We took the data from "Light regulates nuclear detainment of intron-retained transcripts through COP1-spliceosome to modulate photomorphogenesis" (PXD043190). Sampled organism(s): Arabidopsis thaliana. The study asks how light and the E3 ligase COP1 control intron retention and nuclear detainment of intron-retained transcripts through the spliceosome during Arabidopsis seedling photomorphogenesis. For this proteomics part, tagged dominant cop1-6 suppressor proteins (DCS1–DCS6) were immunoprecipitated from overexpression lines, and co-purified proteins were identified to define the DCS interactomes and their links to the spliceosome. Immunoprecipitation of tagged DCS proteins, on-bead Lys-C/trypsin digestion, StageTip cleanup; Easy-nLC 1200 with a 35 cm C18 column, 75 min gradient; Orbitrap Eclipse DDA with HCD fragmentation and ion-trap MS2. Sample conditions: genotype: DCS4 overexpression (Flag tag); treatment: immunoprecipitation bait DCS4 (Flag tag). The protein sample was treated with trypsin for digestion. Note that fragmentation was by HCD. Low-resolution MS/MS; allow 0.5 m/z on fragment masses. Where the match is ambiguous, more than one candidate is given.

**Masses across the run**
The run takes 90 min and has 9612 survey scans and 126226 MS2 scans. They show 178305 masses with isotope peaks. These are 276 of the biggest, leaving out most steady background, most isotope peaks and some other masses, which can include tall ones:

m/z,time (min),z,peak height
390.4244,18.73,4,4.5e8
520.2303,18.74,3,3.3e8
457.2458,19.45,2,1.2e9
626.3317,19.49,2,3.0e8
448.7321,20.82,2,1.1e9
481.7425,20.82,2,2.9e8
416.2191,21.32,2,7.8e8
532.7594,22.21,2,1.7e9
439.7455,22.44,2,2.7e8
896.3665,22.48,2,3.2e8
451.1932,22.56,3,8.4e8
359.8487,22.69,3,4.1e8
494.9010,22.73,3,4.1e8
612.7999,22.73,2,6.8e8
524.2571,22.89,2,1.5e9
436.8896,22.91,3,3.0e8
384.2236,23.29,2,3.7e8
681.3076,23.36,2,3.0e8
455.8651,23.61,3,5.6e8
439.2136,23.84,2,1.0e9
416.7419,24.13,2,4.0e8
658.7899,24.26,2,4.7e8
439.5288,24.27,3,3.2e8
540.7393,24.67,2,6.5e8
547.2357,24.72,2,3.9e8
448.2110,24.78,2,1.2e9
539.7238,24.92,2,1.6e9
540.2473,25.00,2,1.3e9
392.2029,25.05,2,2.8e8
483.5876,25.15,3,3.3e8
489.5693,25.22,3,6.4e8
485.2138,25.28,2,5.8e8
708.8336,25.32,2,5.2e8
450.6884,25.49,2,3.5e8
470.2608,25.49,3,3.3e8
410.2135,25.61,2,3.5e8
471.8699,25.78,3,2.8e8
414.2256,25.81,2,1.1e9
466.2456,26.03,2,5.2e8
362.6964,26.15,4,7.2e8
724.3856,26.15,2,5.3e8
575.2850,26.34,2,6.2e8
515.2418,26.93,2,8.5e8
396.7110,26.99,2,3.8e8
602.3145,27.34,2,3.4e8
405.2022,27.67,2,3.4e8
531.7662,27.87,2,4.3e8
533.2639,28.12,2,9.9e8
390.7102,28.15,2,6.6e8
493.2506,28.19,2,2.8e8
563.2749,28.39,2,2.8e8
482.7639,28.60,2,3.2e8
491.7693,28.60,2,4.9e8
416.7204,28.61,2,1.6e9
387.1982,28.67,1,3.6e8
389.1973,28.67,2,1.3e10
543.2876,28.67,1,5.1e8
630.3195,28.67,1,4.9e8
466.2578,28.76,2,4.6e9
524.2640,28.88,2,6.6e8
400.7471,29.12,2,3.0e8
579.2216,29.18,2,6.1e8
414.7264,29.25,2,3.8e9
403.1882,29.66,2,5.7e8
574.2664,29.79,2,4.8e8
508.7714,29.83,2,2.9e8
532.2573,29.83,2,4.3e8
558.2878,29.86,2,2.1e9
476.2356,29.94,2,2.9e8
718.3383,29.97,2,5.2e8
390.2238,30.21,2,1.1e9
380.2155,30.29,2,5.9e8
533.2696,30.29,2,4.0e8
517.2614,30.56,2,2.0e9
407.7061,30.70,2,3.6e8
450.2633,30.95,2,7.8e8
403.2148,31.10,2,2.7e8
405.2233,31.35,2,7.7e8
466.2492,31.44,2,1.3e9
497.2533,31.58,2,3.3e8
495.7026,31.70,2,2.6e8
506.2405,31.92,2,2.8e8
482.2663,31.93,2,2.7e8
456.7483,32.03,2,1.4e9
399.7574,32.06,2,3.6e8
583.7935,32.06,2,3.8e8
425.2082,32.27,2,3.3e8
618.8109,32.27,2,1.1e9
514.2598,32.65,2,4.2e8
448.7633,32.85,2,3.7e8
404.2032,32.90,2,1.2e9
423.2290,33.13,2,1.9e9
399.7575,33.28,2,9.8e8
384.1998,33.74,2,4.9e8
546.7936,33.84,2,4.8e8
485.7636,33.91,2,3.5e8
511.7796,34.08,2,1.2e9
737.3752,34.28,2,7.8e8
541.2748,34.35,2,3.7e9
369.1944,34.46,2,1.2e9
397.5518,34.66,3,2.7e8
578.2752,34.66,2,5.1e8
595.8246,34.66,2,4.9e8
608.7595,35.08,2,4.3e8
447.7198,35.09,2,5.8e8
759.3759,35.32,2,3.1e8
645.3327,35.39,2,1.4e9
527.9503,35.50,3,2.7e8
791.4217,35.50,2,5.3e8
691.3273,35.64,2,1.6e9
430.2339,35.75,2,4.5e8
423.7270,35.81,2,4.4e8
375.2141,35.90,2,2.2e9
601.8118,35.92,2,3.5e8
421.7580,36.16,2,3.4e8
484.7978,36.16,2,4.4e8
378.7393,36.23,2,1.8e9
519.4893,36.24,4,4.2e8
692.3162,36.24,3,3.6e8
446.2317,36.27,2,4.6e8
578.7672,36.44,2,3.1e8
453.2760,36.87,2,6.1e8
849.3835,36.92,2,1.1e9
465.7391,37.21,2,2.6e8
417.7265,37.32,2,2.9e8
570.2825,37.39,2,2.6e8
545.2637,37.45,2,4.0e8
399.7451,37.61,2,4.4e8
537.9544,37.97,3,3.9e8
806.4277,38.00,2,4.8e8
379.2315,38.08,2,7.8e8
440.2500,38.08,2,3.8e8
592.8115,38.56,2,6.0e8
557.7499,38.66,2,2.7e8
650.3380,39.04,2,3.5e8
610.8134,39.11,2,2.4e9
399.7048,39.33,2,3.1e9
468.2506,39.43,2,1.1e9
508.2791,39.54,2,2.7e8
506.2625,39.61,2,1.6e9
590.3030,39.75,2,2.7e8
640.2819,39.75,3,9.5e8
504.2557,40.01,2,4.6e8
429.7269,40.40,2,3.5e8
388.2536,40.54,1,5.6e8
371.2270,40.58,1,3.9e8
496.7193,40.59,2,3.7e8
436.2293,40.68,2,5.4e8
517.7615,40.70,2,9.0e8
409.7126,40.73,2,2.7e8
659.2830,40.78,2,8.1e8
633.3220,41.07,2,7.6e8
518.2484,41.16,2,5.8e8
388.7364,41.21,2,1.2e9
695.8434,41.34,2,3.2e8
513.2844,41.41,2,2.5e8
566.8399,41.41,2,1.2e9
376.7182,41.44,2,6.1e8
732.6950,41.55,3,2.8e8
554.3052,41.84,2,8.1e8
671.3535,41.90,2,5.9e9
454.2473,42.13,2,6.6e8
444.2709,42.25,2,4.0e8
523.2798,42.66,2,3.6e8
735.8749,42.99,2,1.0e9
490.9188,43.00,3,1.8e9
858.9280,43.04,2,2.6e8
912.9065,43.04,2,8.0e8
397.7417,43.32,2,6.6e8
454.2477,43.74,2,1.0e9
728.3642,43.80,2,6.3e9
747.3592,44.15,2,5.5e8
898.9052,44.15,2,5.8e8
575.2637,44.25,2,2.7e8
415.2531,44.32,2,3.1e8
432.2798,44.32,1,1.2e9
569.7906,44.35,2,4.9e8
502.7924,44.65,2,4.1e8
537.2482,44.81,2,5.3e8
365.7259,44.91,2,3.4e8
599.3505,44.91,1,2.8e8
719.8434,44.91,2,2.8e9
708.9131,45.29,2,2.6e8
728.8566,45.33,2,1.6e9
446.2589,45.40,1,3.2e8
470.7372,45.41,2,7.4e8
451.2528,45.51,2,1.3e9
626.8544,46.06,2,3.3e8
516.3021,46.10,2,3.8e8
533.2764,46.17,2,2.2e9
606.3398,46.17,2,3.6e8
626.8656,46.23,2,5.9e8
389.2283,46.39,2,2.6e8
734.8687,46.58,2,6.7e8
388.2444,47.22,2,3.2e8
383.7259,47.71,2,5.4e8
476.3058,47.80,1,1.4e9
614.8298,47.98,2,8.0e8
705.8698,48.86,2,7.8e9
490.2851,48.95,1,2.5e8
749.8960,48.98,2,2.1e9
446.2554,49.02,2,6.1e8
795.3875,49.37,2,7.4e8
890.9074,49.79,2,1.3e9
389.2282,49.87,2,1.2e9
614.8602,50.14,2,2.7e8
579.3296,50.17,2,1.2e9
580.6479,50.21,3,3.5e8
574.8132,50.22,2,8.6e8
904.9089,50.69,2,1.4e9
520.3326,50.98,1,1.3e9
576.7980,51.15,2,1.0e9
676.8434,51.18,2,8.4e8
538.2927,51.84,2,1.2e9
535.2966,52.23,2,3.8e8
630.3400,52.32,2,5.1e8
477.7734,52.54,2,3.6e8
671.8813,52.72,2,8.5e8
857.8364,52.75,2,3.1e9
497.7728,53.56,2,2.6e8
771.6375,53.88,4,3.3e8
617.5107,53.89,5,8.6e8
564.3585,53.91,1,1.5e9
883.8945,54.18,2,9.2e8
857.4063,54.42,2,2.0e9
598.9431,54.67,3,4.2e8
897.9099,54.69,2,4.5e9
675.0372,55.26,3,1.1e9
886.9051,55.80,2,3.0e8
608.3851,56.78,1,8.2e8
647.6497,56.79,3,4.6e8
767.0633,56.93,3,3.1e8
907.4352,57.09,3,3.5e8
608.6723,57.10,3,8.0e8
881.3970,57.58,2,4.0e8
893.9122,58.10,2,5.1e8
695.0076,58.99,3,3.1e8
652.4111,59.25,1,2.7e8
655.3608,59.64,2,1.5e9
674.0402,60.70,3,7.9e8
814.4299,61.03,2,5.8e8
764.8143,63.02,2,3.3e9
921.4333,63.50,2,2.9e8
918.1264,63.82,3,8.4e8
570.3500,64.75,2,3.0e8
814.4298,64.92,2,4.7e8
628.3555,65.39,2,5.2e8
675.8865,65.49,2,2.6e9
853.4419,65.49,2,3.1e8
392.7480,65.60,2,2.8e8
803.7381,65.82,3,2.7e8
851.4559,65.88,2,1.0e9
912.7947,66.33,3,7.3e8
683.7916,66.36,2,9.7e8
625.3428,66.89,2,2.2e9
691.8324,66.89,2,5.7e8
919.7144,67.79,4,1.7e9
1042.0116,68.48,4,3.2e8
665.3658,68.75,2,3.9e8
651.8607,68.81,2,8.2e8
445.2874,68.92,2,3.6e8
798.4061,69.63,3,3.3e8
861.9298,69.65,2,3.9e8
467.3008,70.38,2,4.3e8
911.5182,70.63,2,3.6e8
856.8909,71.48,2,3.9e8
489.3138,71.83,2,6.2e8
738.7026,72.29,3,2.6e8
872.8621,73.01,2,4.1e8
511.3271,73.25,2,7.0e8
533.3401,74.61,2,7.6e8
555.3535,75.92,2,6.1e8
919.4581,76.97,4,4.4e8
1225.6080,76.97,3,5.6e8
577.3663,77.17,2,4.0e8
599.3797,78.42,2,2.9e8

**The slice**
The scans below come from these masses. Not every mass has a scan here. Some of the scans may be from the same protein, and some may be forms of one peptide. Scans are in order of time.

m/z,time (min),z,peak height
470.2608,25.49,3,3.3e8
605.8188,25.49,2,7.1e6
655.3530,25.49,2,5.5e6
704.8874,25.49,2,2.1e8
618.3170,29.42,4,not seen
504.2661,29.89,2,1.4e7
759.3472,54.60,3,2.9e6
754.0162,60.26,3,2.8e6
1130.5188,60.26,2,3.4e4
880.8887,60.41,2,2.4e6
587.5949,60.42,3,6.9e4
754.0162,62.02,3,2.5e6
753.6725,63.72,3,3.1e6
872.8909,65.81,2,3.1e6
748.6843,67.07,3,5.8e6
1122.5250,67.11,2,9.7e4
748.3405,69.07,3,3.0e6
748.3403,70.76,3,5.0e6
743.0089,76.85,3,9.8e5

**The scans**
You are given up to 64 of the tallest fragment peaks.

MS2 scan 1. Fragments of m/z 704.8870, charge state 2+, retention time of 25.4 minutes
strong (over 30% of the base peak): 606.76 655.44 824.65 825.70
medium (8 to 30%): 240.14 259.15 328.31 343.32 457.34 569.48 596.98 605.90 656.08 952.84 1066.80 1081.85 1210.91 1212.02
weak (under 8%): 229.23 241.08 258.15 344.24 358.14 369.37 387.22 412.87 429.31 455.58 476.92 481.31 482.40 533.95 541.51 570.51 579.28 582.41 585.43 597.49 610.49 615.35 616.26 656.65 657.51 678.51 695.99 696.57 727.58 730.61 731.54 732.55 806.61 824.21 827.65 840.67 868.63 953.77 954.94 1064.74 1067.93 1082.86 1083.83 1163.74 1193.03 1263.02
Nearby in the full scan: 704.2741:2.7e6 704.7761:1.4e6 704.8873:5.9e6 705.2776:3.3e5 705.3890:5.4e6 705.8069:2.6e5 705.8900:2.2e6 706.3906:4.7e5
Call: VVEEKPASPEPVK
Confidence in the match: confident
Protein: Putative clathrin assembly protein At5g35200 (At5g35200, Q9LHS0)
Peak identities: 824.65 [y8], 825.70 [y8 iso1], 655.44 [y12^2], 1210.91 [y11], 343.32 [y3], 1066.80 [b10], 952.84 [y9], 1212.02 [y11 iso1], 605.90 [y11^2], 457.34 [b4], 328.31 [b3], 596.98 [y11-H2O^2], 569.48 [y5], 1081.85 [y10], 476.92 [y9^2], 1067.93 [b10 iso1], 806.61 [y8-H2O], 953.77 [y9 iso1], 1082.86 [y10 iso1], 570.51 [y5 iso1], 727.58 [y7], 585.43 [b5], 429.31 [a4], 541.51 [y10^2], 1064.74 [y10-NH3], 840.67 [b8], 1163.74 [b11], 1263.02 [b12]

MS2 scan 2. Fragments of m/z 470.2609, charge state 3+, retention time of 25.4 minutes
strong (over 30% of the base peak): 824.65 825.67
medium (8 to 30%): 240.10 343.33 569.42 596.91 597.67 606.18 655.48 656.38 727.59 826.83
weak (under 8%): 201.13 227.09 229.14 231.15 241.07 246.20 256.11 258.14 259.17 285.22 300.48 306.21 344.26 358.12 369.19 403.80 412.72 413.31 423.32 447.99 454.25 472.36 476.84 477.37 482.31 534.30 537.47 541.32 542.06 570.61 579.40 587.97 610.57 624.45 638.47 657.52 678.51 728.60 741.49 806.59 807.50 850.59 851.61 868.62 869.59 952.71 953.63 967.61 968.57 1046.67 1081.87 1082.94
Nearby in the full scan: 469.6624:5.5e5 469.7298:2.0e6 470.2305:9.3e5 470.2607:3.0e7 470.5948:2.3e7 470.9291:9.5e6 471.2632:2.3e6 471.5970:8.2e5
Same neutral mass as scan 1, in a different charge state and at about the same time. The peaks in common include that scan's y5, y7, y8, y9, y9^2, y10, y11^2 and y12^2.
Call: VVEEKPASPEPVK
Confidence in the match: confident
Protein: Putative clathrin assembly protein At5g35200 (At5g35200, Q9LHS0)
Peak identities: 824.65 [y8], 825.67 [y8 iso1], 343.33 [y3], 656.38 [y6], 569.42 [y5], 596.91 [y11-H2O^2], 606.18 [y11^2], 655.48 [y12^2], 727.59 [y7], 476.84 [y9^2], 570.61 [y5 iso1], 657.52 [y6 iso1], 952.71 [y9], 1081.87 [y10], 1082.94 [y10 iso1], 728.60 [y7 iso1], 246.20 [y2], 472.36 [y4]

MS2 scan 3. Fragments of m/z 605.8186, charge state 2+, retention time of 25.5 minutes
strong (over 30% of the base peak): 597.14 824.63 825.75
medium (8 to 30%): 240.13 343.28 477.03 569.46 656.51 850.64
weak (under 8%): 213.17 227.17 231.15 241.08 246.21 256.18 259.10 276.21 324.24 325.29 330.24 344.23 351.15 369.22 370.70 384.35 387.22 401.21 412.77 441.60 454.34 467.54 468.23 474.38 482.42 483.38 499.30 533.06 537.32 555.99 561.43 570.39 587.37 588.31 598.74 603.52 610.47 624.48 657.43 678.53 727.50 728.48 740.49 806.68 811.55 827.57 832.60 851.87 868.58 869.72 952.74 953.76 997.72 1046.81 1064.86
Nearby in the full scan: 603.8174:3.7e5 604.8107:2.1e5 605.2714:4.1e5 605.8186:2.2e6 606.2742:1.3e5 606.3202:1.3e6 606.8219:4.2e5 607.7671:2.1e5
Compared with scan 1, the neutral mass is about 198.14 Da lighter. The two peak together, so the shorter may have broken off the longer in the ion source. Shared peaks include scan 1's y3, y5, y7, y8, y9 and y9^2. Shifted by that mass: that scan's b4 to 259.10 (b2 here), b5 to 387.22 (b3 here), b10 to 868.58 (b8 here).
Call: EEKPASPEPVK
Confidence in the match: confident
Protein: Putative clathrin assembly protein At5g35200 (At5g35200, Q9LHS0)
Peak identities: 824.63 [y8], 597.14 [parent-H2O^2], 825.75 [y8 iso1], 343.28 [y3], 477.03 [y9^2], 569.46 [y5], 850.64 [b8-H2O], 656.51 [y6], 727.50 [y7], 806.68 [y8-H2O], 231.15 [a2], 952.74 [y9], 570.39 [y5 iso1], 868.58 [b8], 624.48 [b6-H2O], 657.43 [y6 iso1], 369.22 [b3-H2O], 259.10 [b2], 728.48 [y7 iso1], 454.34 [y4-H2O], 246.21 [y2], 387.22 [b3], 537.32 [b5-H2O], 869.72 [b8 iso1], 953.76 [y9 iso1]

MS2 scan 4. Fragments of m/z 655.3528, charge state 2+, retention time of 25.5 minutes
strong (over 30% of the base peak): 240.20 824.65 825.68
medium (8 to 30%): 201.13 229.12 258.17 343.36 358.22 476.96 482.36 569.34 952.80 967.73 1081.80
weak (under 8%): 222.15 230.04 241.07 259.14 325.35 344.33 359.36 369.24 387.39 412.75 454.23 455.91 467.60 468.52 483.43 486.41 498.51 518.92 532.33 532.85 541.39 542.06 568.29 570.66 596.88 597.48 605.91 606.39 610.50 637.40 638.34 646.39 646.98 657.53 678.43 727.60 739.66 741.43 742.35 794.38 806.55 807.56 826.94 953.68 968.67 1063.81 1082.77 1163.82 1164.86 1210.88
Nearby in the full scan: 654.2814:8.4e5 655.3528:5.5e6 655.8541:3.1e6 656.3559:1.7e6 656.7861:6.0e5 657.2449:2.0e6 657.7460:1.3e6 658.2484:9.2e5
Compared with scan 1, the neutral mass is about 99.07 Da lighter. The two peak together, so the shorter may have broken off the longer in the ion source. The peaks in common include scan 1's y3, y5, y7, y8, y9, y9^2, y10 and y11. Shifted by that mass: that scan's b3 to 229.12 (b2 here), b4 to 358.22 (b3 here), b5 to 486.41 (b4 here), b8 to 741.43 (b7 here), b10 to 967.73 (b9 here).
Call: VEEKPASPEPVK
Confidence in the match: confident
Protein: Putative clathrin assembly protein At5g35200 (At5g35200, Q9LHS0)
Peak identities: 824.65 [y8], 825.68 [y8 iso1], 343.36 [y3], 229.12 [b2], 201.13 [a2], 476.96 [y9^2], 569.34 [y5], 967.73 [b9], 1081.80 [y10], 358.22 [b3], 952.80 [y9], 1082.77 [y10 iso1], 727.60 [y7], 741.43 [b7], 806.55 [y8-H2O], 968.67 [b9 iso1], 1163.82 [b11], 953.68 [y9 iso1], 325.35 [y3-H2O], 486.41 [b4], 1210.88 [y11], 1063.81 [y10-H2O], 1164.86 [b11 iso1], 637.40 [b6-NH3], 742.35 [b7 iso1], 359.36 [b3 iso1]

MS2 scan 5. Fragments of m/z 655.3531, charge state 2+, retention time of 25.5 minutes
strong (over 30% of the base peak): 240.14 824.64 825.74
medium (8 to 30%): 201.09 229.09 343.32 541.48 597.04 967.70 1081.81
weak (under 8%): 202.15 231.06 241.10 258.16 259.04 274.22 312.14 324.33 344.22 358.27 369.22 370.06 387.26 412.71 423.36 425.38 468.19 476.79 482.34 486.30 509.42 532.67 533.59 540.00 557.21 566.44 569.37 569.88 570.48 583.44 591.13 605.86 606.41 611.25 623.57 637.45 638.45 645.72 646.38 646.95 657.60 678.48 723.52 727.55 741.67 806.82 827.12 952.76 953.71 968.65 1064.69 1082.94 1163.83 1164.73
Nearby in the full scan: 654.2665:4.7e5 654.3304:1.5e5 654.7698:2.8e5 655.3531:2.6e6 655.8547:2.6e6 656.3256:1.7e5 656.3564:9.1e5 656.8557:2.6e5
The same precursor as scan 4 and at about the same time. Recurring here: scan 4's b9, b11, y3, y5, y7, y8, y9 and y10.
Call: VEEKPASPEPVK
Confidence in the match: confident
Protein: Putative clathrin assembly protein At5g35200 (At5g35200, Q9LHS0)
Peak identities: 824.64 [y8], 825.74 [y8 iso1], 229.09 [b2], 343.32 [y3], 967.70 [b9], 597.04 [y11-H2O^2], 201.09 [a2], 1081.81 [y10], 541.48 [y10^2], 952.76 [y9], 358.27 [b3], 569.37 [y5], 727.55 [y7], 741.67 [b7], 968.65 [b9 iso1], 953.71 [y9 iso1], 637.45 [b6-NH3], 1082.94 [y10 iso1], 1163.83 [b11], 486.30 [b4], 566.44 [b5-NH3], 583.44 [b5], 723.52 [b7-H2O]

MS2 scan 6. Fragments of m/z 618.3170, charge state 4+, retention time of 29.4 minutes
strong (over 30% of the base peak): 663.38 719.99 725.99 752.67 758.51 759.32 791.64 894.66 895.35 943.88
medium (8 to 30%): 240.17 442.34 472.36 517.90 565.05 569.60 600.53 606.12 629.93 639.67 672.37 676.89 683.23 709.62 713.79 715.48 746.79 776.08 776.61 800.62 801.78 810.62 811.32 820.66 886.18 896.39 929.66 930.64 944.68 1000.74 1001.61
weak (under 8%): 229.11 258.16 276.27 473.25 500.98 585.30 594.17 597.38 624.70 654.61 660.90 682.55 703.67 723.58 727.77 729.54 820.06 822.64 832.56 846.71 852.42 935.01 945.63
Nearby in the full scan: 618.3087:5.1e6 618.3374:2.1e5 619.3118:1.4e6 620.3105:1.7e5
Call: VVEEKPAS(+79.97)PEPVKAEAEKPVEK
Confidence in the match: fairly confident
Protein: Putative clathrin assembly protein At5g35200 (At5g35200, Q9LHS0)
Peak identities: 895.35 [y16^2], 758.51 [y20^3 or y21-H3PO4^3], 943.88 [y17^2], 565.05 [y10^2 or b10-H2O^2], 776.08 [y14^2], 472.36 [y4], 517.90 [y14^3], 810.62 [y15-H3PO4^2], 600.53 [y5], 800.62 [y7], 929.66 [y8], 258.16 [y2-H2O], 585.30 [b5], 276.27 [y2], 729.54 [y6], 473.25 [y4 iso1], 822.64 [b16-H3PO4^2], 500.98 [y9^2]

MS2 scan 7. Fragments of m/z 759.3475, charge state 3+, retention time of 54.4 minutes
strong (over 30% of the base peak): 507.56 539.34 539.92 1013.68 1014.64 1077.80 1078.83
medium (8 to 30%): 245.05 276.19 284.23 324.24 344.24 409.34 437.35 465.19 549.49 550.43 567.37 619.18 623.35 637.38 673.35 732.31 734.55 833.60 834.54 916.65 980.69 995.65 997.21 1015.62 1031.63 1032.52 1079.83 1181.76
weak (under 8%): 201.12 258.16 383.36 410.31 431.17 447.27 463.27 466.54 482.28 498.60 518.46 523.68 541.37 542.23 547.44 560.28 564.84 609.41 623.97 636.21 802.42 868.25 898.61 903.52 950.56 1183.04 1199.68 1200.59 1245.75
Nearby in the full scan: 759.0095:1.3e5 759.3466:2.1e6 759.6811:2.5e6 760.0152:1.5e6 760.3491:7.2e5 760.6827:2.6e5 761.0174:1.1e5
Call: QPDLLSM(+15.99)DDPAPM(+15.99)VSELEEK
Confidence in the match: confident
Protein: Putative clathrin assembly protein At5g35200 (At5g35200, Q9LHS0)
Peak identities: 539.34 [y9^2], 1077.80 [y9], 1013.68 [b9-H2O], 1014.64 [b9-H2O iso1], 1078.83 [y9 iso1], 833.60 [y7], 437.35 [b4-NH3], 734.55 [y6], 550.43 [b5-NH3], 1031.63 [b9], 324.24 [b3-NH3 or y5^2], 834.54 [y7 iso1], 1032.52 [b9 iso1], 916.65 [b8], 1181.76 [b11-H2O], 980.69 [y8], 549.49 [b5-H2O], 567.37 [b5], 623.35 [y11^2], 898.61 [b8-H2O], 518.46 [y4], 564.84 [b10^2], 1245.75 [y11], 1199.68 [b11], 1200.59 [b11 iso1]

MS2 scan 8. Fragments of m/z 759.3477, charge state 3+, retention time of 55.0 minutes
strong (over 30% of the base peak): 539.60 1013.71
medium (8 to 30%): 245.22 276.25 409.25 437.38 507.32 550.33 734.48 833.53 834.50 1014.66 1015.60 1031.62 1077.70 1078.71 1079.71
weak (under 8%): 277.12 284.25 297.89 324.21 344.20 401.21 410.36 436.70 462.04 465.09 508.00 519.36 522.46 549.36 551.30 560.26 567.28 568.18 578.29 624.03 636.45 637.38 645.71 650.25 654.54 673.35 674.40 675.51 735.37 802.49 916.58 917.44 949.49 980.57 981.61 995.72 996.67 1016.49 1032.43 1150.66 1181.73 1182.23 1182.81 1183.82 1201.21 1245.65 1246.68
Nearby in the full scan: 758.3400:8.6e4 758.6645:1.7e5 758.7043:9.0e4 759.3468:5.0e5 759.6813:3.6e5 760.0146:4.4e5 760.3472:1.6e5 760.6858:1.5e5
Same precursor as scan 7. Shared peaks include that scan's b8, b9, y6, y7, y8, y9, y9^2 and y11.
Call: QPDLLSM(+15.99)DDPAPM(+15.99)VSELEEK
Confidence in the match: confident
Protein: Putative clathrin assembly protein At5g35200 (At5g35200, Q9LHS0)
Peak identities: 539.60 [y9^2], 1013.71 [b9-H2O], 1077.70 [y9], 1014.66 [b9-H2O iso1], 1031.62 [b9], 1078.71 [y9 iso1], 833.53 [y7], 734.48 [y6], 437.38 [b4-NH3], 276.25 [y2], 550.33 [b5-NH3], 567.28 [b5], 549.36 [b5-H2O], 1032.43 [b9 iso1], 980.57 [y8], 735.37 [y6 iso1], 916.58 [b8], 551.30 [b5-NH3 iso1], 637.38 [b6-NH3], 981.61 [y8 iso1], 636.45 [b6-H2O], 1245.65 [y11], 654.54 [b6]

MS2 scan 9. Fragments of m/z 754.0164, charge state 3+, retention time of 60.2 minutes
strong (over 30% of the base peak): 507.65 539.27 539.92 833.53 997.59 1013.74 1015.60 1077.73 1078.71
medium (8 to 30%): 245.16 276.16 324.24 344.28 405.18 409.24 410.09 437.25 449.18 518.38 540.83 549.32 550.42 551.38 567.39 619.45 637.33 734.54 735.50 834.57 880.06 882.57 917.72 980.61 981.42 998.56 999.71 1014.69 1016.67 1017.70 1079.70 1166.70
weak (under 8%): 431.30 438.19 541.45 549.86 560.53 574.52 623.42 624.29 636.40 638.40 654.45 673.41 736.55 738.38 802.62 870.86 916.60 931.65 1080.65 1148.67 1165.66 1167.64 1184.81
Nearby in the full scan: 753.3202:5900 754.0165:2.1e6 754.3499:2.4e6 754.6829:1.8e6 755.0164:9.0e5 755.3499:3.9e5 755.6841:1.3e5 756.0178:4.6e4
Against scan 7, the neutral mass is about 15.99 Da lighter. The peaks in common include scan 7's b5, y4, y6, y7, y8, y9 and y11^2. Moved by the same mass: that scan's b9 to 1015.60.
Call: QPDLLSMDDPAPM(+15.99)VSELEEK
Confidence in the match: confident
Protein: Putative clathrin assembly protein At5g35200 (At5g35200, Q9LHS0)
Peak identities: 1077.73 [y9], 1078.71 [y9 iso1], 997.59 [b9-H2O], 1015.60 [b9], 833.53 [y7], 734.54 [y6], 550.42 [b5-NH3], 1016.67 [b9 iso1], 437.25 [b4-NH3], 324.24 [b3-NH3 or y5^2], 834.57 [y7 iso1], 276.16 [y2], 405.18 [y3], 980.61 [y8], 567.39 [b5], 735.50 [y6 iso1], 549.32 [b5-H2O], 551.38 [b5-NH3 iso1], 518.38 [y4], 882.57 [b8-H2O], 654.45 [b6], 636.40 [b6-H2O], 1165.66 [b11-H2O], 1148.67 [y10], 438.19 [b4-NH3 iso1], 738.38 [y13^2], 623.42 [y11^2]

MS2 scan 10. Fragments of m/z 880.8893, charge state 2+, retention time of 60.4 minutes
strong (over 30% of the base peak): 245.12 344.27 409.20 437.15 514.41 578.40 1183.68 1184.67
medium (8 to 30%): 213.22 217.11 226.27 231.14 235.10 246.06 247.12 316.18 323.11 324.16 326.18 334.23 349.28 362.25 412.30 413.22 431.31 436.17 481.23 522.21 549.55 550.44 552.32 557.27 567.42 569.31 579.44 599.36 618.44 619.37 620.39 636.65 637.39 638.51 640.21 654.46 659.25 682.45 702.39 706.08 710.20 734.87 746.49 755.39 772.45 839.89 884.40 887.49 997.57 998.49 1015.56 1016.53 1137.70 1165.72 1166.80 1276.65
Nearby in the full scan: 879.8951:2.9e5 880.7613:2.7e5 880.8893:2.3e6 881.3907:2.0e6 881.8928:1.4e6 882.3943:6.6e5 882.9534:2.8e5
Relative to scan 9, the neutral mass is about 499.26 Da lighter. Shared peaks include that scan's b5, b6 and b9. Moved by the same mass: that scan's y6 to 235.10 (y2 here), y7 to 334.23 (y3 here), y8 to 481.23 (y4 here), y9 to 578.40 (y5 here).
Call: QPDLLSMDDPAPM(+15.99)VSE
Confidence in the match: confident
Protein: Putative clathrin assembly protein At5g35200 (At5g35200, Q9LHS0)
Peak identities: 578.40 [y5], 1183.68 [b11], 437.15 [b4-NH3], 1184.67 [b11 iso1], 997.57 [b9-H2O], 1165.72 [b11-H2O], 579.44 [y5 iso1], 550.44 [b5-NH3], 324.16 [b3-NH3], 235.10 [y2], 1166.80 [b11-H2O iso1], 217.11 [y2-H2O], 637.39 [b6-NH3], 1015.56 [b9], 549.55 [b5-H2O], 746.49 [y7], 334.23 [y3], 654.46 [b6], 481.23 [y4], 567.42 [b5], 226.27 [b2], 1016.53 [b9 iso1], 323.11 [b3-H2O]

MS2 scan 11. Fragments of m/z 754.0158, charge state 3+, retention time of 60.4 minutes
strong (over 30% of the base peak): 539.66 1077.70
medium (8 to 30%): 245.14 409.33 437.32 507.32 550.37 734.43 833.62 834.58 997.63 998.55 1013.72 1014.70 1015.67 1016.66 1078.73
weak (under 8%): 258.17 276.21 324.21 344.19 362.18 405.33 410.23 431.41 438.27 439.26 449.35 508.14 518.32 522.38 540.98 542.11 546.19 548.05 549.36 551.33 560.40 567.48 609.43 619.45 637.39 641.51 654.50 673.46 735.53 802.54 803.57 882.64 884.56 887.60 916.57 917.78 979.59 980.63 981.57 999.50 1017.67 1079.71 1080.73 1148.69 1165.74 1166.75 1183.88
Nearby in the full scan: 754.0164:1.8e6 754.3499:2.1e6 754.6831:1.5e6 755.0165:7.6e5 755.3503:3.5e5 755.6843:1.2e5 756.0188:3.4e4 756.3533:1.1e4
The same precursor as scan 9 and at about the same time. Shared peaks include that scan's b6, b9, y3, y6, y7, y8, y9 and y10.
Call: QPDLLSMDDPAPM(+15.99)VSELEEK
Confidence in the match: confident
Protein: Putative clathrin assembly protein At5g35200 (At5g35200, Q9LHS0)
Peak identities: 539.66 [y9^2], 1077.70 [y9], 1015.67 [b9], 1078.73 [y9 iso1], 833.62 [y7], 997.63 [b9-H2O], 437.32 [b4-NH3], 734.43 [y6], 550.37 [b5-NH3], 1016.66 [b9 iso1], 834.58 [y7 iso1], 980.63 [y8], 735.53 [y6 iso1], 981.57 [y8 iso1], 551.33 [b5-NH3 iso1], 654.50 [b6], 567.48 [b5], 882.64 [b8-H2O], 438.27 [b4-NH3 iso1], 405.33 [y3], 1148.69 [y10]

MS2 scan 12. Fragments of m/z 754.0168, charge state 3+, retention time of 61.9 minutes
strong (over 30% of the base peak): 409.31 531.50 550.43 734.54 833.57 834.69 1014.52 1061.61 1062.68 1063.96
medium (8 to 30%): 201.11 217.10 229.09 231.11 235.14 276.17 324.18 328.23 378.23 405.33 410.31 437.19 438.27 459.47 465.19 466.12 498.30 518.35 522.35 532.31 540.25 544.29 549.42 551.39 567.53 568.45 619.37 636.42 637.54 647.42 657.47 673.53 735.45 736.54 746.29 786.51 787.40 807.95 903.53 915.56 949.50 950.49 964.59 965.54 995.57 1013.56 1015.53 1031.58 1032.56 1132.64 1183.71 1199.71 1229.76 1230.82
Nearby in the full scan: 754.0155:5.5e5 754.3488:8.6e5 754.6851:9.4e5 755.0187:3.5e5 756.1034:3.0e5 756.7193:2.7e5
The same precursor as scan 9, but 2 min later. A modification may sit on another residue here, which would move the fragments between the two sites. Recurring here: scan 9's b5, y2, y3, y4, y6 and y7.
Call: QPDLLSM(+15.99)DDPAPMVSELEEK
Confidence in the match: confident
Protein: Putative clathrin assembly protein At5g35200 (At5g35200, Q9LHS0)
Peak identities: 1061.61 [y9], 531.50 [y9^2], 833.57 [y7], 734.54 [y6], 1014.52 [b9-NH3], 550.43 [b5-NH3], 1013.56 [b9-H2O], 735.45 [y6 iso1], 1031.58 [b9], 549.42 [b5-H2O], 964.59 [y8], 1229.76 [y11], 567.53 [b5], 518.35 [y4], 1015.53 [b9-NH3 iso1], 965.54 [y8 iso1], 1230.82 [y11 iso1], 647.42 [y5], 636.42 [b6-H2O], 1199.71 [b11], 276.17 [y2], 1132.64 [y10], 405.33 [y3]

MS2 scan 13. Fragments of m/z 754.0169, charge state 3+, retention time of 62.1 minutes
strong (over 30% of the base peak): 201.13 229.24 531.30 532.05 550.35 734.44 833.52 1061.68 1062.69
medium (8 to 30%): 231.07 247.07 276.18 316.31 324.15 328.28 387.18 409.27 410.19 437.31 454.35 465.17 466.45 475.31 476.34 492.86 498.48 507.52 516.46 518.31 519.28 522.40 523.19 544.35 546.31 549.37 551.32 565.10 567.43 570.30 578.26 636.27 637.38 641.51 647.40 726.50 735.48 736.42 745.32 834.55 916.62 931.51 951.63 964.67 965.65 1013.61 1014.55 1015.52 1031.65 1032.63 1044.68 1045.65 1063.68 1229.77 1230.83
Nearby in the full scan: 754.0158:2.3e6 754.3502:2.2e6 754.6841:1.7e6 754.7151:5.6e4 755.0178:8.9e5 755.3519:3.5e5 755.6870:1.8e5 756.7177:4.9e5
The same precursor as scan 12 and at about the same time. Recurring here: scan 12's y4, y5, y6, y7, y8, y9, y9^2 and y11.
Call: QPDLLSM(+15.99)DDPAPMVSELEEK
Confidence in the match: confident
Protein: Putative clathrin assembly protein At5g35200 (At5g35200, Q9LHS0)
Peak identities: 1061.68 [y9], 1062.69 [y9 iso1], 531.30 [y9^2], 833.52 [y7], 734.44 [y6], 550.35 [b5-NH3], 437.31 [b4-NH3], 1031.65 [b9], 834.55 [y7 iso1], 964.67 [y8], 1014.55 [b9-NH3], 549.37 [b5-H2O], 1013.61 [b9-H2O], 324.15 [b3-NH3 or y5^2], 637.38 [b6-NH3], 965.65 [y8 iso1], 1044.68 [y9-NH3], 1032.63 [b9 iso1], 735.48 [y6 iso1], 567.43 [b5], 1229.77 [y11], 518.31 [y4], 551.32 [b5-NH3 iso1], 916.62 [b8], 454.35 [b4], 647.40 [y5], 276.18 [y2], 1015.52 [b9-NH3 iso1], 1045.65 [y9-NH3 iso1], 565.10 [b10^2], 1230.83 [y11 iso1]

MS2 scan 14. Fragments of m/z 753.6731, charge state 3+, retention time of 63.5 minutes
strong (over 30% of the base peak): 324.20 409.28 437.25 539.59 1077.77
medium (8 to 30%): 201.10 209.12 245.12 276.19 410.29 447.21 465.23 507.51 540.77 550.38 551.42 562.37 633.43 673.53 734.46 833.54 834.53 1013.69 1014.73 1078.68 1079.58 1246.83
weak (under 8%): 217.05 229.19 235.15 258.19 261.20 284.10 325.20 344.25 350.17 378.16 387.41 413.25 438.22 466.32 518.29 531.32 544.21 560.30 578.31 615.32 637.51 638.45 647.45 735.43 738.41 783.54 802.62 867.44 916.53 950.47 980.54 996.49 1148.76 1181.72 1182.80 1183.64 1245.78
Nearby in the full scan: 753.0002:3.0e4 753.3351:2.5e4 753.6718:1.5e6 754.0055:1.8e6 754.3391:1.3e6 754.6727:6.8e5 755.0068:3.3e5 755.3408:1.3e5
Against scan 11, the neutral mass is about 1.03 Da lighter. The peaks in common include scan 11's y6, y7, y8, y9, y9^2 and y10.
Call: (-17.03)-QPDLLSM(+15.99)DDPAPM(+15.99)VSELEEK
Confidence in the match: confident
Protein: Putative clathrin assembly protein At5g35200 (At5g35200, Q9LHS0)
Peak identities: 539.59 [y9^2], 409.28 [a4], 1077.77 [y9], 324.20 [b3], 437.25 [b4], 550.38 [b5], 1078.68 [y9 iso1], 833.54 [y7], 734.46 [y6], 834.53 [y7 iso1], 276.19 [y2], 209.12 [b2], 551.42 [b5 iso1], 518.29 [y4], 1245.78 [y11], 980.54 [y8], 647.45 [y5], 258.19 [y2-H2O], 438.22 [b4 iso1], 738.41 [y13^2], 735.43 [y6 iso1], 637.51 [b6], 996.49 [b9-H2O], 1148.76 [y10]

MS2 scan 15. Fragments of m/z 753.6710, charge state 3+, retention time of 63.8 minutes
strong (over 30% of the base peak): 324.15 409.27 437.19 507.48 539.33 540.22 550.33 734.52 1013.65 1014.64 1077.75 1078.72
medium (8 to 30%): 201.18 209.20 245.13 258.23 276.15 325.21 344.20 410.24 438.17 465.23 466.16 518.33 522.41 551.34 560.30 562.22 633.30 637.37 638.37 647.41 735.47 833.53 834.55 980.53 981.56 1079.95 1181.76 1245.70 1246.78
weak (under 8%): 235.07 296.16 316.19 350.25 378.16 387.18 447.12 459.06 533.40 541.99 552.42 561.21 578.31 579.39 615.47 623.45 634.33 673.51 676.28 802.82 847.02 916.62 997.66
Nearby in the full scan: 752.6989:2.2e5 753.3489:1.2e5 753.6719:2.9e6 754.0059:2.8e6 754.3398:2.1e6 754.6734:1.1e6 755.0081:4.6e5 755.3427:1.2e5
Same precursor as scan 14 and at about the same time. The peaks in common include that scan's y4, y5, y6, y7, y8, y9, y9^2 and y11.
Call: (-17.03)-QPDLLSM(+15.99)DDPAPM(+15.99)VSELEEK
Confidence in the match: confident
Protein: Putative clathrin assembly protein At5g35200 (At5g35200, Q9LHS0)
Peak identities: 539.33 [y9^2], 1077.75 [y9], 437.19 [b4], 324.15 [b3], 734.52 [y6], 1078.72 [y9 iso1], 550.33 [b5], 833.53 [y7], 209.20 [b2], 735.47 [y6 iso1], 438.17 [b4 iso1], 1245.70 [y11], 637.37 [b6], 522.41 [a5], 258.23 [y2-H2O], 980.53 [y8], 1246.78 [y11 iso1], 276.15 [y2], 647.41 [y5], 518.33 [y4], 387.18 [y3-H2O], 623.45 [y11^2], 533.40 [b5-NH3], 296.16 [a3]

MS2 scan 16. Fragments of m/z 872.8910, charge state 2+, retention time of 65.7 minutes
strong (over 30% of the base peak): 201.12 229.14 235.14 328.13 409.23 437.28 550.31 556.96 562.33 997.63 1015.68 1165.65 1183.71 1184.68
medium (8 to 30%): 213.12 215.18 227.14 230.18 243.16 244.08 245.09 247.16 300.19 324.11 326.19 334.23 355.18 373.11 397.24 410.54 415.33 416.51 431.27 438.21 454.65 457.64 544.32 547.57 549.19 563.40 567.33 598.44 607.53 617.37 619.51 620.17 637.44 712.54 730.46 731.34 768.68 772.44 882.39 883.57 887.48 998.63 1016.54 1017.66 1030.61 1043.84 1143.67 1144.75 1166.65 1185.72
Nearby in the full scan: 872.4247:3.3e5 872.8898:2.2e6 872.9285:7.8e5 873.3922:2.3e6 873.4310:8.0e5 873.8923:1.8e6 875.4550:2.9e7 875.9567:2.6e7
Relative to scan 10, this peptide measures about 16.00 Da lighter. The peaks in common include scan 10's b5, b9, b11, y2 and y3. Moved by the same mass: that scan's y5 to 562.33, y7 to 730.46.
Call: QPDLLSMDDPAPMVSE
Confidence in the match: fairly confident
Protein: Putative clathrin assembly protein At5g35200 (At5g35200, Q9LHS0)
Peak identities: 562.33 [y5], 1183.71 [b11], 235.14 [y2], 997.63 [b9-H2O], 1184.68 [b11 iso1], 1015.68 [b9], 437.28 [b4-NH3], 1165.65 [b11-H2O], 550.31 [b5-NH3], 637.44 [b6-NH3], 324.11 [b3-NH3], 334.23 [y3], 1016.54 [b9 iso1], 730.46 [y7], 563.40 [y5 iso1], 882.39 [b8-H2O], 998.63 [b9-H2O iso1], 438.21 [b4-NH3 iso1], 567.33 [b5], 712.54 [y7-H2O], 544.32 [y5-H2O]

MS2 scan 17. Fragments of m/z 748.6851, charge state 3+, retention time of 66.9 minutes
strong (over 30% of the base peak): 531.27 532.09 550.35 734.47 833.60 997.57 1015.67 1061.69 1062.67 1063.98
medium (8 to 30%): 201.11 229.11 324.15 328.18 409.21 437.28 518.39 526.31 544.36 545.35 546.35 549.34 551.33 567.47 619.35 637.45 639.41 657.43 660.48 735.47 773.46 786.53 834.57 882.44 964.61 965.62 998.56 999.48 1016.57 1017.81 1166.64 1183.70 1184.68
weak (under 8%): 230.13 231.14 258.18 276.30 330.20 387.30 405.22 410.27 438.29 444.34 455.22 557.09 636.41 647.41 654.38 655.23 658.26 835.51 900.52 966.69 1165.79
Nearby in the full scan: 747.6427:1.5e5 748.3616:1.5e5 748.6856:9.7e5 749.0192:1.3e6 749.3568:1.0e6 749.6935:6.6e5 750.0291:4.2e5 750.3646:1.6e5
Relative to scan 11, the neutral mass is about 15.99 Da lighter. Shared peaks include that scan's b5, b6, b9, y3, y6 and y7. Shifted by that mass, divided by the ion's charge: that scan's y8 to 964.61, y9 to 1061.69, y9^2 to 531.27.
Call: QPDLLSMDDPAPMVSELEEK
Confidence in the match: confident
Protein: Putative clathrin assembly protein At5g35200 (At5g35200, Q9LHS0)
Peak identities: 1061.69 [y9], 1062.67 [y9 iso1], 833.60 [y7], 531.27 [y9^2], 734.47 [y6], 997.57 [b9-H2O], 1015.67 [b9], 550.35 [b5-NH3], 437.28 [b4-NH3], 834.57 [y7 iso1], 1016.57 [b9 iso1], 964.61 [y8], 735.47 [y6 iso1], 1183.70 [b11], 567.47 [b5], 518.39 [y4], 637.45 [b6-NH3], 551.33 [b5-NH3 iso1], 1166.64 [b11-NH3], 1184.68 [b11 iso1], 438.29 [b4-NH3 iso1], 647.41 [y5], 557.09 [b10^2], 387.30 [y3-H2O], 276.30 [y2], 636.41 [b6-H2O], 654.38 [b6], 900.52 [b8], 405.22 [y3]

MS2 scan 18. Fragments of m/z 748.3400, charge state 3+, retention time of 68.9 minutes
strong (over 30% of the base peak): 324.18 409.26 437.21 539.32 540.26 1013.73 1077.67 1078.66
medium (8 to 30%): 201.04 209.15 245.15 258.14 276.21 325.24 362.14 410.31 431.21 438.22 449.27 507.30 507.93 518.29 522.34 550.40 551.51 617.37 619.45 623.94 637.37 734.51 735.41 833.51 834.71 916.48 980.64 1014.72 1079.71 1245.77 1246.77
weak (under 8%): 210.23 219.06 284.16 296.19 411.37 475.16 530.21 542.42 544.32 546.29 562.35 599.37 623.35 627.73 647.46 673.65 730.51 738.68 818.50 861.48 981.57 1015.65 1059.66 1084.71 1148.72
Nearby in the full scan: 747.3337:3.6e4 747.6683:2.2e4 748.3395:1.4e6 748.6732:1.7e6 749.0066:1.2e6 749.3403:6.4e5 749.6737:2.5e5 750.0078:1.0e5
Relative to scan 15, the neutral mass is about 15.99 Da lighter. Recurring here: scan 15's y2, y4, y5, y6, y7, y8, y9 and y11.
Call: (-17.03)-QPDLLSMDDPAPM(+15.99)VSELEEK
Confidence in the match: confident
Protein: Putative clathrin assembly protein At5g35200 (At5g35200, Q9LHS0)
Peak identities: 539.32 [b10-H2O^2 or y9^2], 409.26 [a4], 324.18 [b3], 437.21 [b4], 1077.67 [y9], 1078.66 [y9 iso1], 438.22 [b4 iso1], 550.40 [b5], 833.51 [y7], 980.64 [y8], 734.51 [y6], 1245.77 [y11], 209.15 [b2], 619.45 [b6-H2O], 637.37 [b6], 276.21 [y2], 1246.77 [y11 iso1], 518.29 [y4], 735.41 [y6 iso1], 258.14 [y2-H2O], 522.34 [a5], 647.46 [y5], 1148.72 [y10], 738.68 [y13^2], 1059.66 [y9-H2O], 296.19 [a3]

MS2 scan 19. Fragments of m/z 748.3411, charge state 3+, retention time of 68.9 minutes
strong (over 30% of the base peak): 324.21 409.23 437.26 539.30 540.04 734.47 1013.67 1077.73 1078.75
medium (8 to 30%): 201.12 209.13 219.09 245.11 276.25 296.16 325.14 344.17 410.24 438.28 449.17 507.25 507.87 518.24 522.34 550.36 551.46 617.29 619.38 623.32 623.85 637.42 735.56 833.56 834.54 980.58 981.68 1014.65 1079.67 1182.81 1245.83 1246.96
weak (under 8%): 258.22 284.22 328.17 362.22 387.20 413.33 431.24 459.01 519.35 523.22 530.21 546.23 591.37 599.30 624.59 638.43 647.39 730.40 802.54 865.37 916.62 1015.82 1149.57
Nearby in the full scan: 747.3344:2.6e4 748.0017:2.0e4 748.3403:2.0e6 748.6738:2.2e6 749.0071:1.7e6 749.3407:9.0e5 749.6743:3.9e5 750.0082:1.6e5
Same precursor as scan 18 and at about the same time. Shared peaks include scan 18's y2, y4, y5, y6, y7, y8, y9 and y11.
Call: (-17.03)-QPDLLSMDDPAPM(+15.99)VSELEEK
Confidence in the match: confident
Protein: Putative clathrin assembly protein At5g35200 (At5g35200, Q9LHS0)
Peak identities: 539.30 [b10-H2O^2 or y9^2], 437.26 [b4], 1077.73 [y9], 324.21 [b3], 1078.75 [y9 iso1], 734.47 [y6], 550.36 [b5], 833.56 [y7], 438.28 [b4 iso1], 209.13 [b2], 1245.83 [y11], 1246.96 [y11 iso1], 619.38 [b6-H2O], 623.32 [y11^2 or b12-H2O^2], 551.46 [b5 iso1], 276.25 [y2], 637.42 [b6], 518.24 [y4], 980.58 [y8], 834.54 [y7 iso1], 735.56 [y6 iso1], 296.16 [a3], 522.34 [a5], 1149.57 [b11-NH3], 647.39 [y5], 865.37 [b8-H2O], 258.22 [y2-H2O], 387.20 [y3-H2O]

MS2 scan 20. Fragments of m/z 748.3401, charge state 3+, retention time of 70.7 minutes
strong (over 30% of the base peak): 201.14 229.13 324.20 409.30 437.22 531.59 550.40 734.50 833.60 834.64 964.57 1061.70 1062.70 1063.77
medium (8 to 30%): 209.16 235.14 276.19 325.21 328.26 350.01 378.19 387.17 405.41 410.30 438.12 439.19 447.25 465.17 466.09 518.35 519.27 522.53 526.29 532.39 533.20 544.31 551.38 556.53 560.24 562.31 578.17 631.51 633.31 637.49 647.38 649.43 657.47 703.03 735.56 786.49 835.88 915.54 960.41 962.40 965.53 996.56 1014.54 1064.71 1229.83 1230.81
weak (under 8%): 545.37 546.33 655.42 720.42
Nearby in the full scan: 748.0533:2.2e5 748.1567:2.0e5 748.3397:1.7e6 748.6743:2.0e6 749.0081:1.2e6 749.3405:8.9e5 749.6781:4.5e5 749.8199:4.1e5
The same precursor as scan 18, but 2 min later. A modification may sit on another residue here, which would move the fragments between the two sites. Recurring here: that scan's b4, b5, b6, y2, y4, y5, y6 and y7.
Call: (-17.03)-QPDLLSM(+15.99)DDPAPMVSELEEK
Confidence in the match: confident
Protein: Putative clathrin assembly protein At5g35200 (At5g35200, Q9LHS0)
Peak identities: 1061.70 [y9], 531.59 [y9^2], 409.30 [a4], 1062.70 [y9 iso1], 833.60 [y7], 437.22 [b4], 550.40 [b5], 734.50 [y6], 324.20 [b3], 964.57 [y8], 834.64 [y7 iso1], 1229.83 [y11], 438.12 [b4 iso1], 551.38 [b5 iso1], 735.56 [y6 iso1], 965.53 [y8 iso1], 209.16 [b2], 518.35 [y4], 1230.81 [y11 iso1], 631.51 [b12-H2O^2], 556.53 [b10^2], 276.19 [y2], 647.38 [y5], 405.41 [y3], 1014.54 [b9], 637.49 [b6], 996.56 [b9-H2O], 960.41 [y17^2]

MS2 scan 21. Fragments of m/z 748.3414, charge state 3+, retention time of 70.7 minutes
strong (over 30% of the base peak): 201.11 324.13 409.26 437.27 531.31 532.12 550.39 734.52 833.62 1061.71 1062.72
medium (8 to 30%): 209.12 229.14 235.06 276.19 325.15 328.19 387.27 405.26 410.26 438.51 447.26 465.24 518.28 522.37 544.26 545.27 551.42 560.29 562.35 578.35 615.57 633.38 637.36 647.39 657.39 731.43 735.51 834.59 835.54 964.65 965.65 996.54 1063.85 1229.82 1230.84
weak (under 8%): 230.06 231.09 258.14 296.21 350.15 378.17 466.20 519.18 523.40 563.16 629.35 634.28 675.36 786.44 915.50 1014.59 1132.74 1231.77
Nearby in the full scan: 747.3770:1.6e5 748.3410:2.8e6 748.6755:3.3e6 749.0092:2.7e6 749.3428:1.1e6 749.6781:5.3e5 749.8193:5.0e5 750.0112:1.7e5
Same precursor as scan 19, but 2 min later. A modification may sit on another residue here, which would move the fragments between the two sites. The peaks in common include that scan's b4, b5, b6, y2, y4, y5, y6 and y7.
Call: (-17.03)-QPDLLSM(+15.99)DDPAPMVSELEEK
Confidence in the match: confident
Protein: Putative clathrin assembly protein At5g35200 (At5g35200, Q9LHS0)
Peak identities: 1061.71 [y9], 437.27 [b4], 531.31 [y9^2], 1062.72 [y9 iso1], 833.62 [y7], 734.52 [y6], 324.13 [b3], 550.39 [b5], 834.59 [y7 iso1], 735.51 [y6 iso1], 1229.82 [y11], 964.65 [y8], 209.12 [b2], 518.28 [y4], 1230.84 [y11 iso1], 276.19 [y2], 615.57 [y11^2], 387.27 [y3-H2O], 637.36 [b6], 996.54 [b9-H2O], 647.39 [y5], 405.26 [y3], 1014.59 [b9], 258.14 [y2-H2O], 519.18 [y4 iso1], 1132.74 [y10], 629.35 [y5-H2O], 296.21 [a3]

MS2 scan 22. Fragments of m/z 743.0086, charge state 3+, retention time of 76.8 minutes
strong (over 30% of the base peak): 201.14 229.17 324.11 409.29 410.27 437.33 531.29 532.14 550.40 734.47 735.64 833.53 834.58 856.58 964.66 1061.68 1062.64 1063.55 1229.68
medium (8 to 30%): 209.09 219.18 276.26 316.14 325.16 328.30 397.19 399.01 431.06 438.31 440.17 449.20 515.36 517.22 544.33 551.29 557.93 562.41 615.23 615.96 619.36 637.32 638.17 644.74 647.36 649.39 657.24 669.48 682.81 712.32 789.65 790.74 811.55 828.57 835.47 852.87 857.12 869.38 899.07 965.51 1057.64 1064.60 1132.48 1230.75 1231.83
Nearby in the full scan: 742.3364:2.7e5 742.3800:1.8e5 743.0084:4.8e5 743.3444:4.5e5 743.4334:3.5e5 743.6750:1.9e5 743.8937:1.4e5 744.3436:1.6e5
Relative to scan 18, this peptide measures about 15.99 Da lighter. The peaks in common include scan 18's b2, b4, b5, b6, y2, y5, y6 and y7. Shifted by that mass: that scan's y8 to 964.66, y9 to 1061.68, y11 to 1229.68.
Call: (-17.03)-QPDLLSMDDPAPMVSELEEK
Confidence in the match: confident
Protein: Putative clathrin assembly protein At5g35200 (At5g35200, Q9LHS0)
Peak identities: 1061.68 [y9], 437.33 [b4], 550.40 [b5], 833.53 [y7], 531.29 [y9^2], 734.47 [y6], 834.58 [y7 iso1], 1229.68 [y11], 964.66 [y8], 619.36 [b6-H2O], 551.29 [b5 iso1], 1230.75 [y11 iso1], 637.32 [b6], 276.26 [y2], 209.09 [b2], 647.36 [y5], 557.93 [y10-H2O^2], 438.31 [b4 iso1], 638.17 [b6 iso1]

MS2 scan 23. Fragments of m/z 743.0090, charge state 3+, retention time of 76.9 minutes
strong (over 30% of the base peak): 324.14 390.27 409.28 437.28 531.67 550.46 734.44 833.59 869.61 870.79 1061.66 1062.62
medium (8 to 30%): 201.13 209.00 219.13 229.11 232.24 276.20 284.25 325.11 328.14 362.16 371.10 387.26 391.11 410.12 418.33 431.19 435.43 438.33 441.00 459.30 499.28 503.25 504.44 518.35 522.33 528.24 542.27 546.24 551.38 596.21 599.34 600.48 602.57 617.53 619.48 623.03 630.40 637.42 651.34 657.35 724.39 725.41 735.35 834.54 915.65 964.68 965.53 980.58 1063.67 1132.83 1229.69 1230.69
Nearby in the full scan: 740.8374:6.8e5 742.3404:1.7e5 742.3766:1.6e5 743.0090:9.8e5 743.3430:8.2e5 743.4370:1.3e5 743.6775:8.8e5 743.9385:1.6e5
Same precursor as scan 22 and at about the same time. Shared peaks include that scan's b6, y2, y6, y7, y8, y9, y9^2 and y11.
Call: (-17.03)-QPDLLSMDDPAPMVSELEEK
Confidence in the match: confident
Protein: Putative clathrin assembly protein At5g35200 (At5g35200, Q9LHS0)
Peak identities: 531.67 [y9^2], 1061.66 [y9], 409.28 [a4], 437.28 [b4], 1062.62 [y9 iso1], 324.14 [b3], 833.59 [y7], 734.44 [y6], 550.46 [b5], 1229.69 [y11], 619.48 [b6-H2O], 637.42 [b6], 964.68 [y8], 834.54 [y7 iso1], 630.40 [y5-NH3], 438.33 [b4 iso1], 735.35 [y6 iso1], 276.20 [y2], 387.26 [y3-H2O], 965.53 [y8 iso1], 980.58 [b9-H2O], 518.35 [y4], 1230.69 [y11 iso1]

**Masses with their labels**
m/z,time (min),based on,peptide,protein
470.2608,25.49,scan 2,VVEEKPASPEPVK,At5g35200
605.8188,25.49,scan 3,EEKPASPEPVK,At5g35200
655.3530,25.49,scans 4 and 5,VEEKPASPEPVK,At5g35200
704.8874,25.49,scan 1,VVEEKPASPEPVK,At5g35200
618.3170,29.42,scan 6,VVEEKPAS(+79.97)PEPVKAEAEKPVEK,At5g35200
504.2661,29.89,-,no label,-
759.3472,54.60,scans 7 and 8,QPDLLSM(+15.99)DDPAPM(+15.99)VSELEEK,At5g35200
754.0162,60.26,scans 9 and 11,QPDLLSMDDPAPM(+15.99)VSELEEK,At5g35200
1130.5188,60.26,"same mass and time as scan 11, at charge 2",QPDLLSMDDPAPM(+15.99)VSELEEK,At5g35200
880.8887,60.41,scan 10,QPDLLSMDDPAPM(+15.99)VSE,At5g35200
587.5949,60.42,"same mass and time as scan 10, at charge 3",QPDLLSMDDPAPM(+15.99)VSE,At5g35200
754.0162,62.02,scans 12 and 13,QPDLLSM(+15.99)DDPAPMVSELEEK,At5g35200
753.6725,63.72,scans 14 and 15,(-17.03)-QPDLLSM(+15.99)DDPAPM(+15.99)VSELEEK,At5g35200
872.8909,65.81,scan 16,QPDLLSMDDPAPMVSE,At5g35200
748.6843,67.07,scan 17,QPDLLSMDDPAPMVSELEEK,At5g35200
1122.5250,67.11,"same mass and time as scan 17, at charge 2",QPDLLSMDDPAPMVSELEEK,At5g35200
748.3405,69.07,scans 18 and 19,(-17.03)-QPDLLSMDDPAPM(+15.99)VSELEEK,At5g35200
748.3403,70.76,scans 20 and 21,(-17.03)-QPDLLSM(+15.99)DDPAPMVSELEEK,At5g35200
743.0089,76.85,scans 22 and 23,(-17.03)-QPDLLSMDDPAPMVSELEEK,At5g35200

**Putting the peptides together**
- Scans 1, 2, 3, 4, 5, 6, 7, 8, 9, 10, 11, 12, 13, 14, 15, 16, 17, 18, 19, 20, 21, 22 and 23: 6 peptides of Putative clathrin assembly protein At5g35200 (At5g35200, Q9LHS0). These scans cover residues 335-376 of its 544 residues.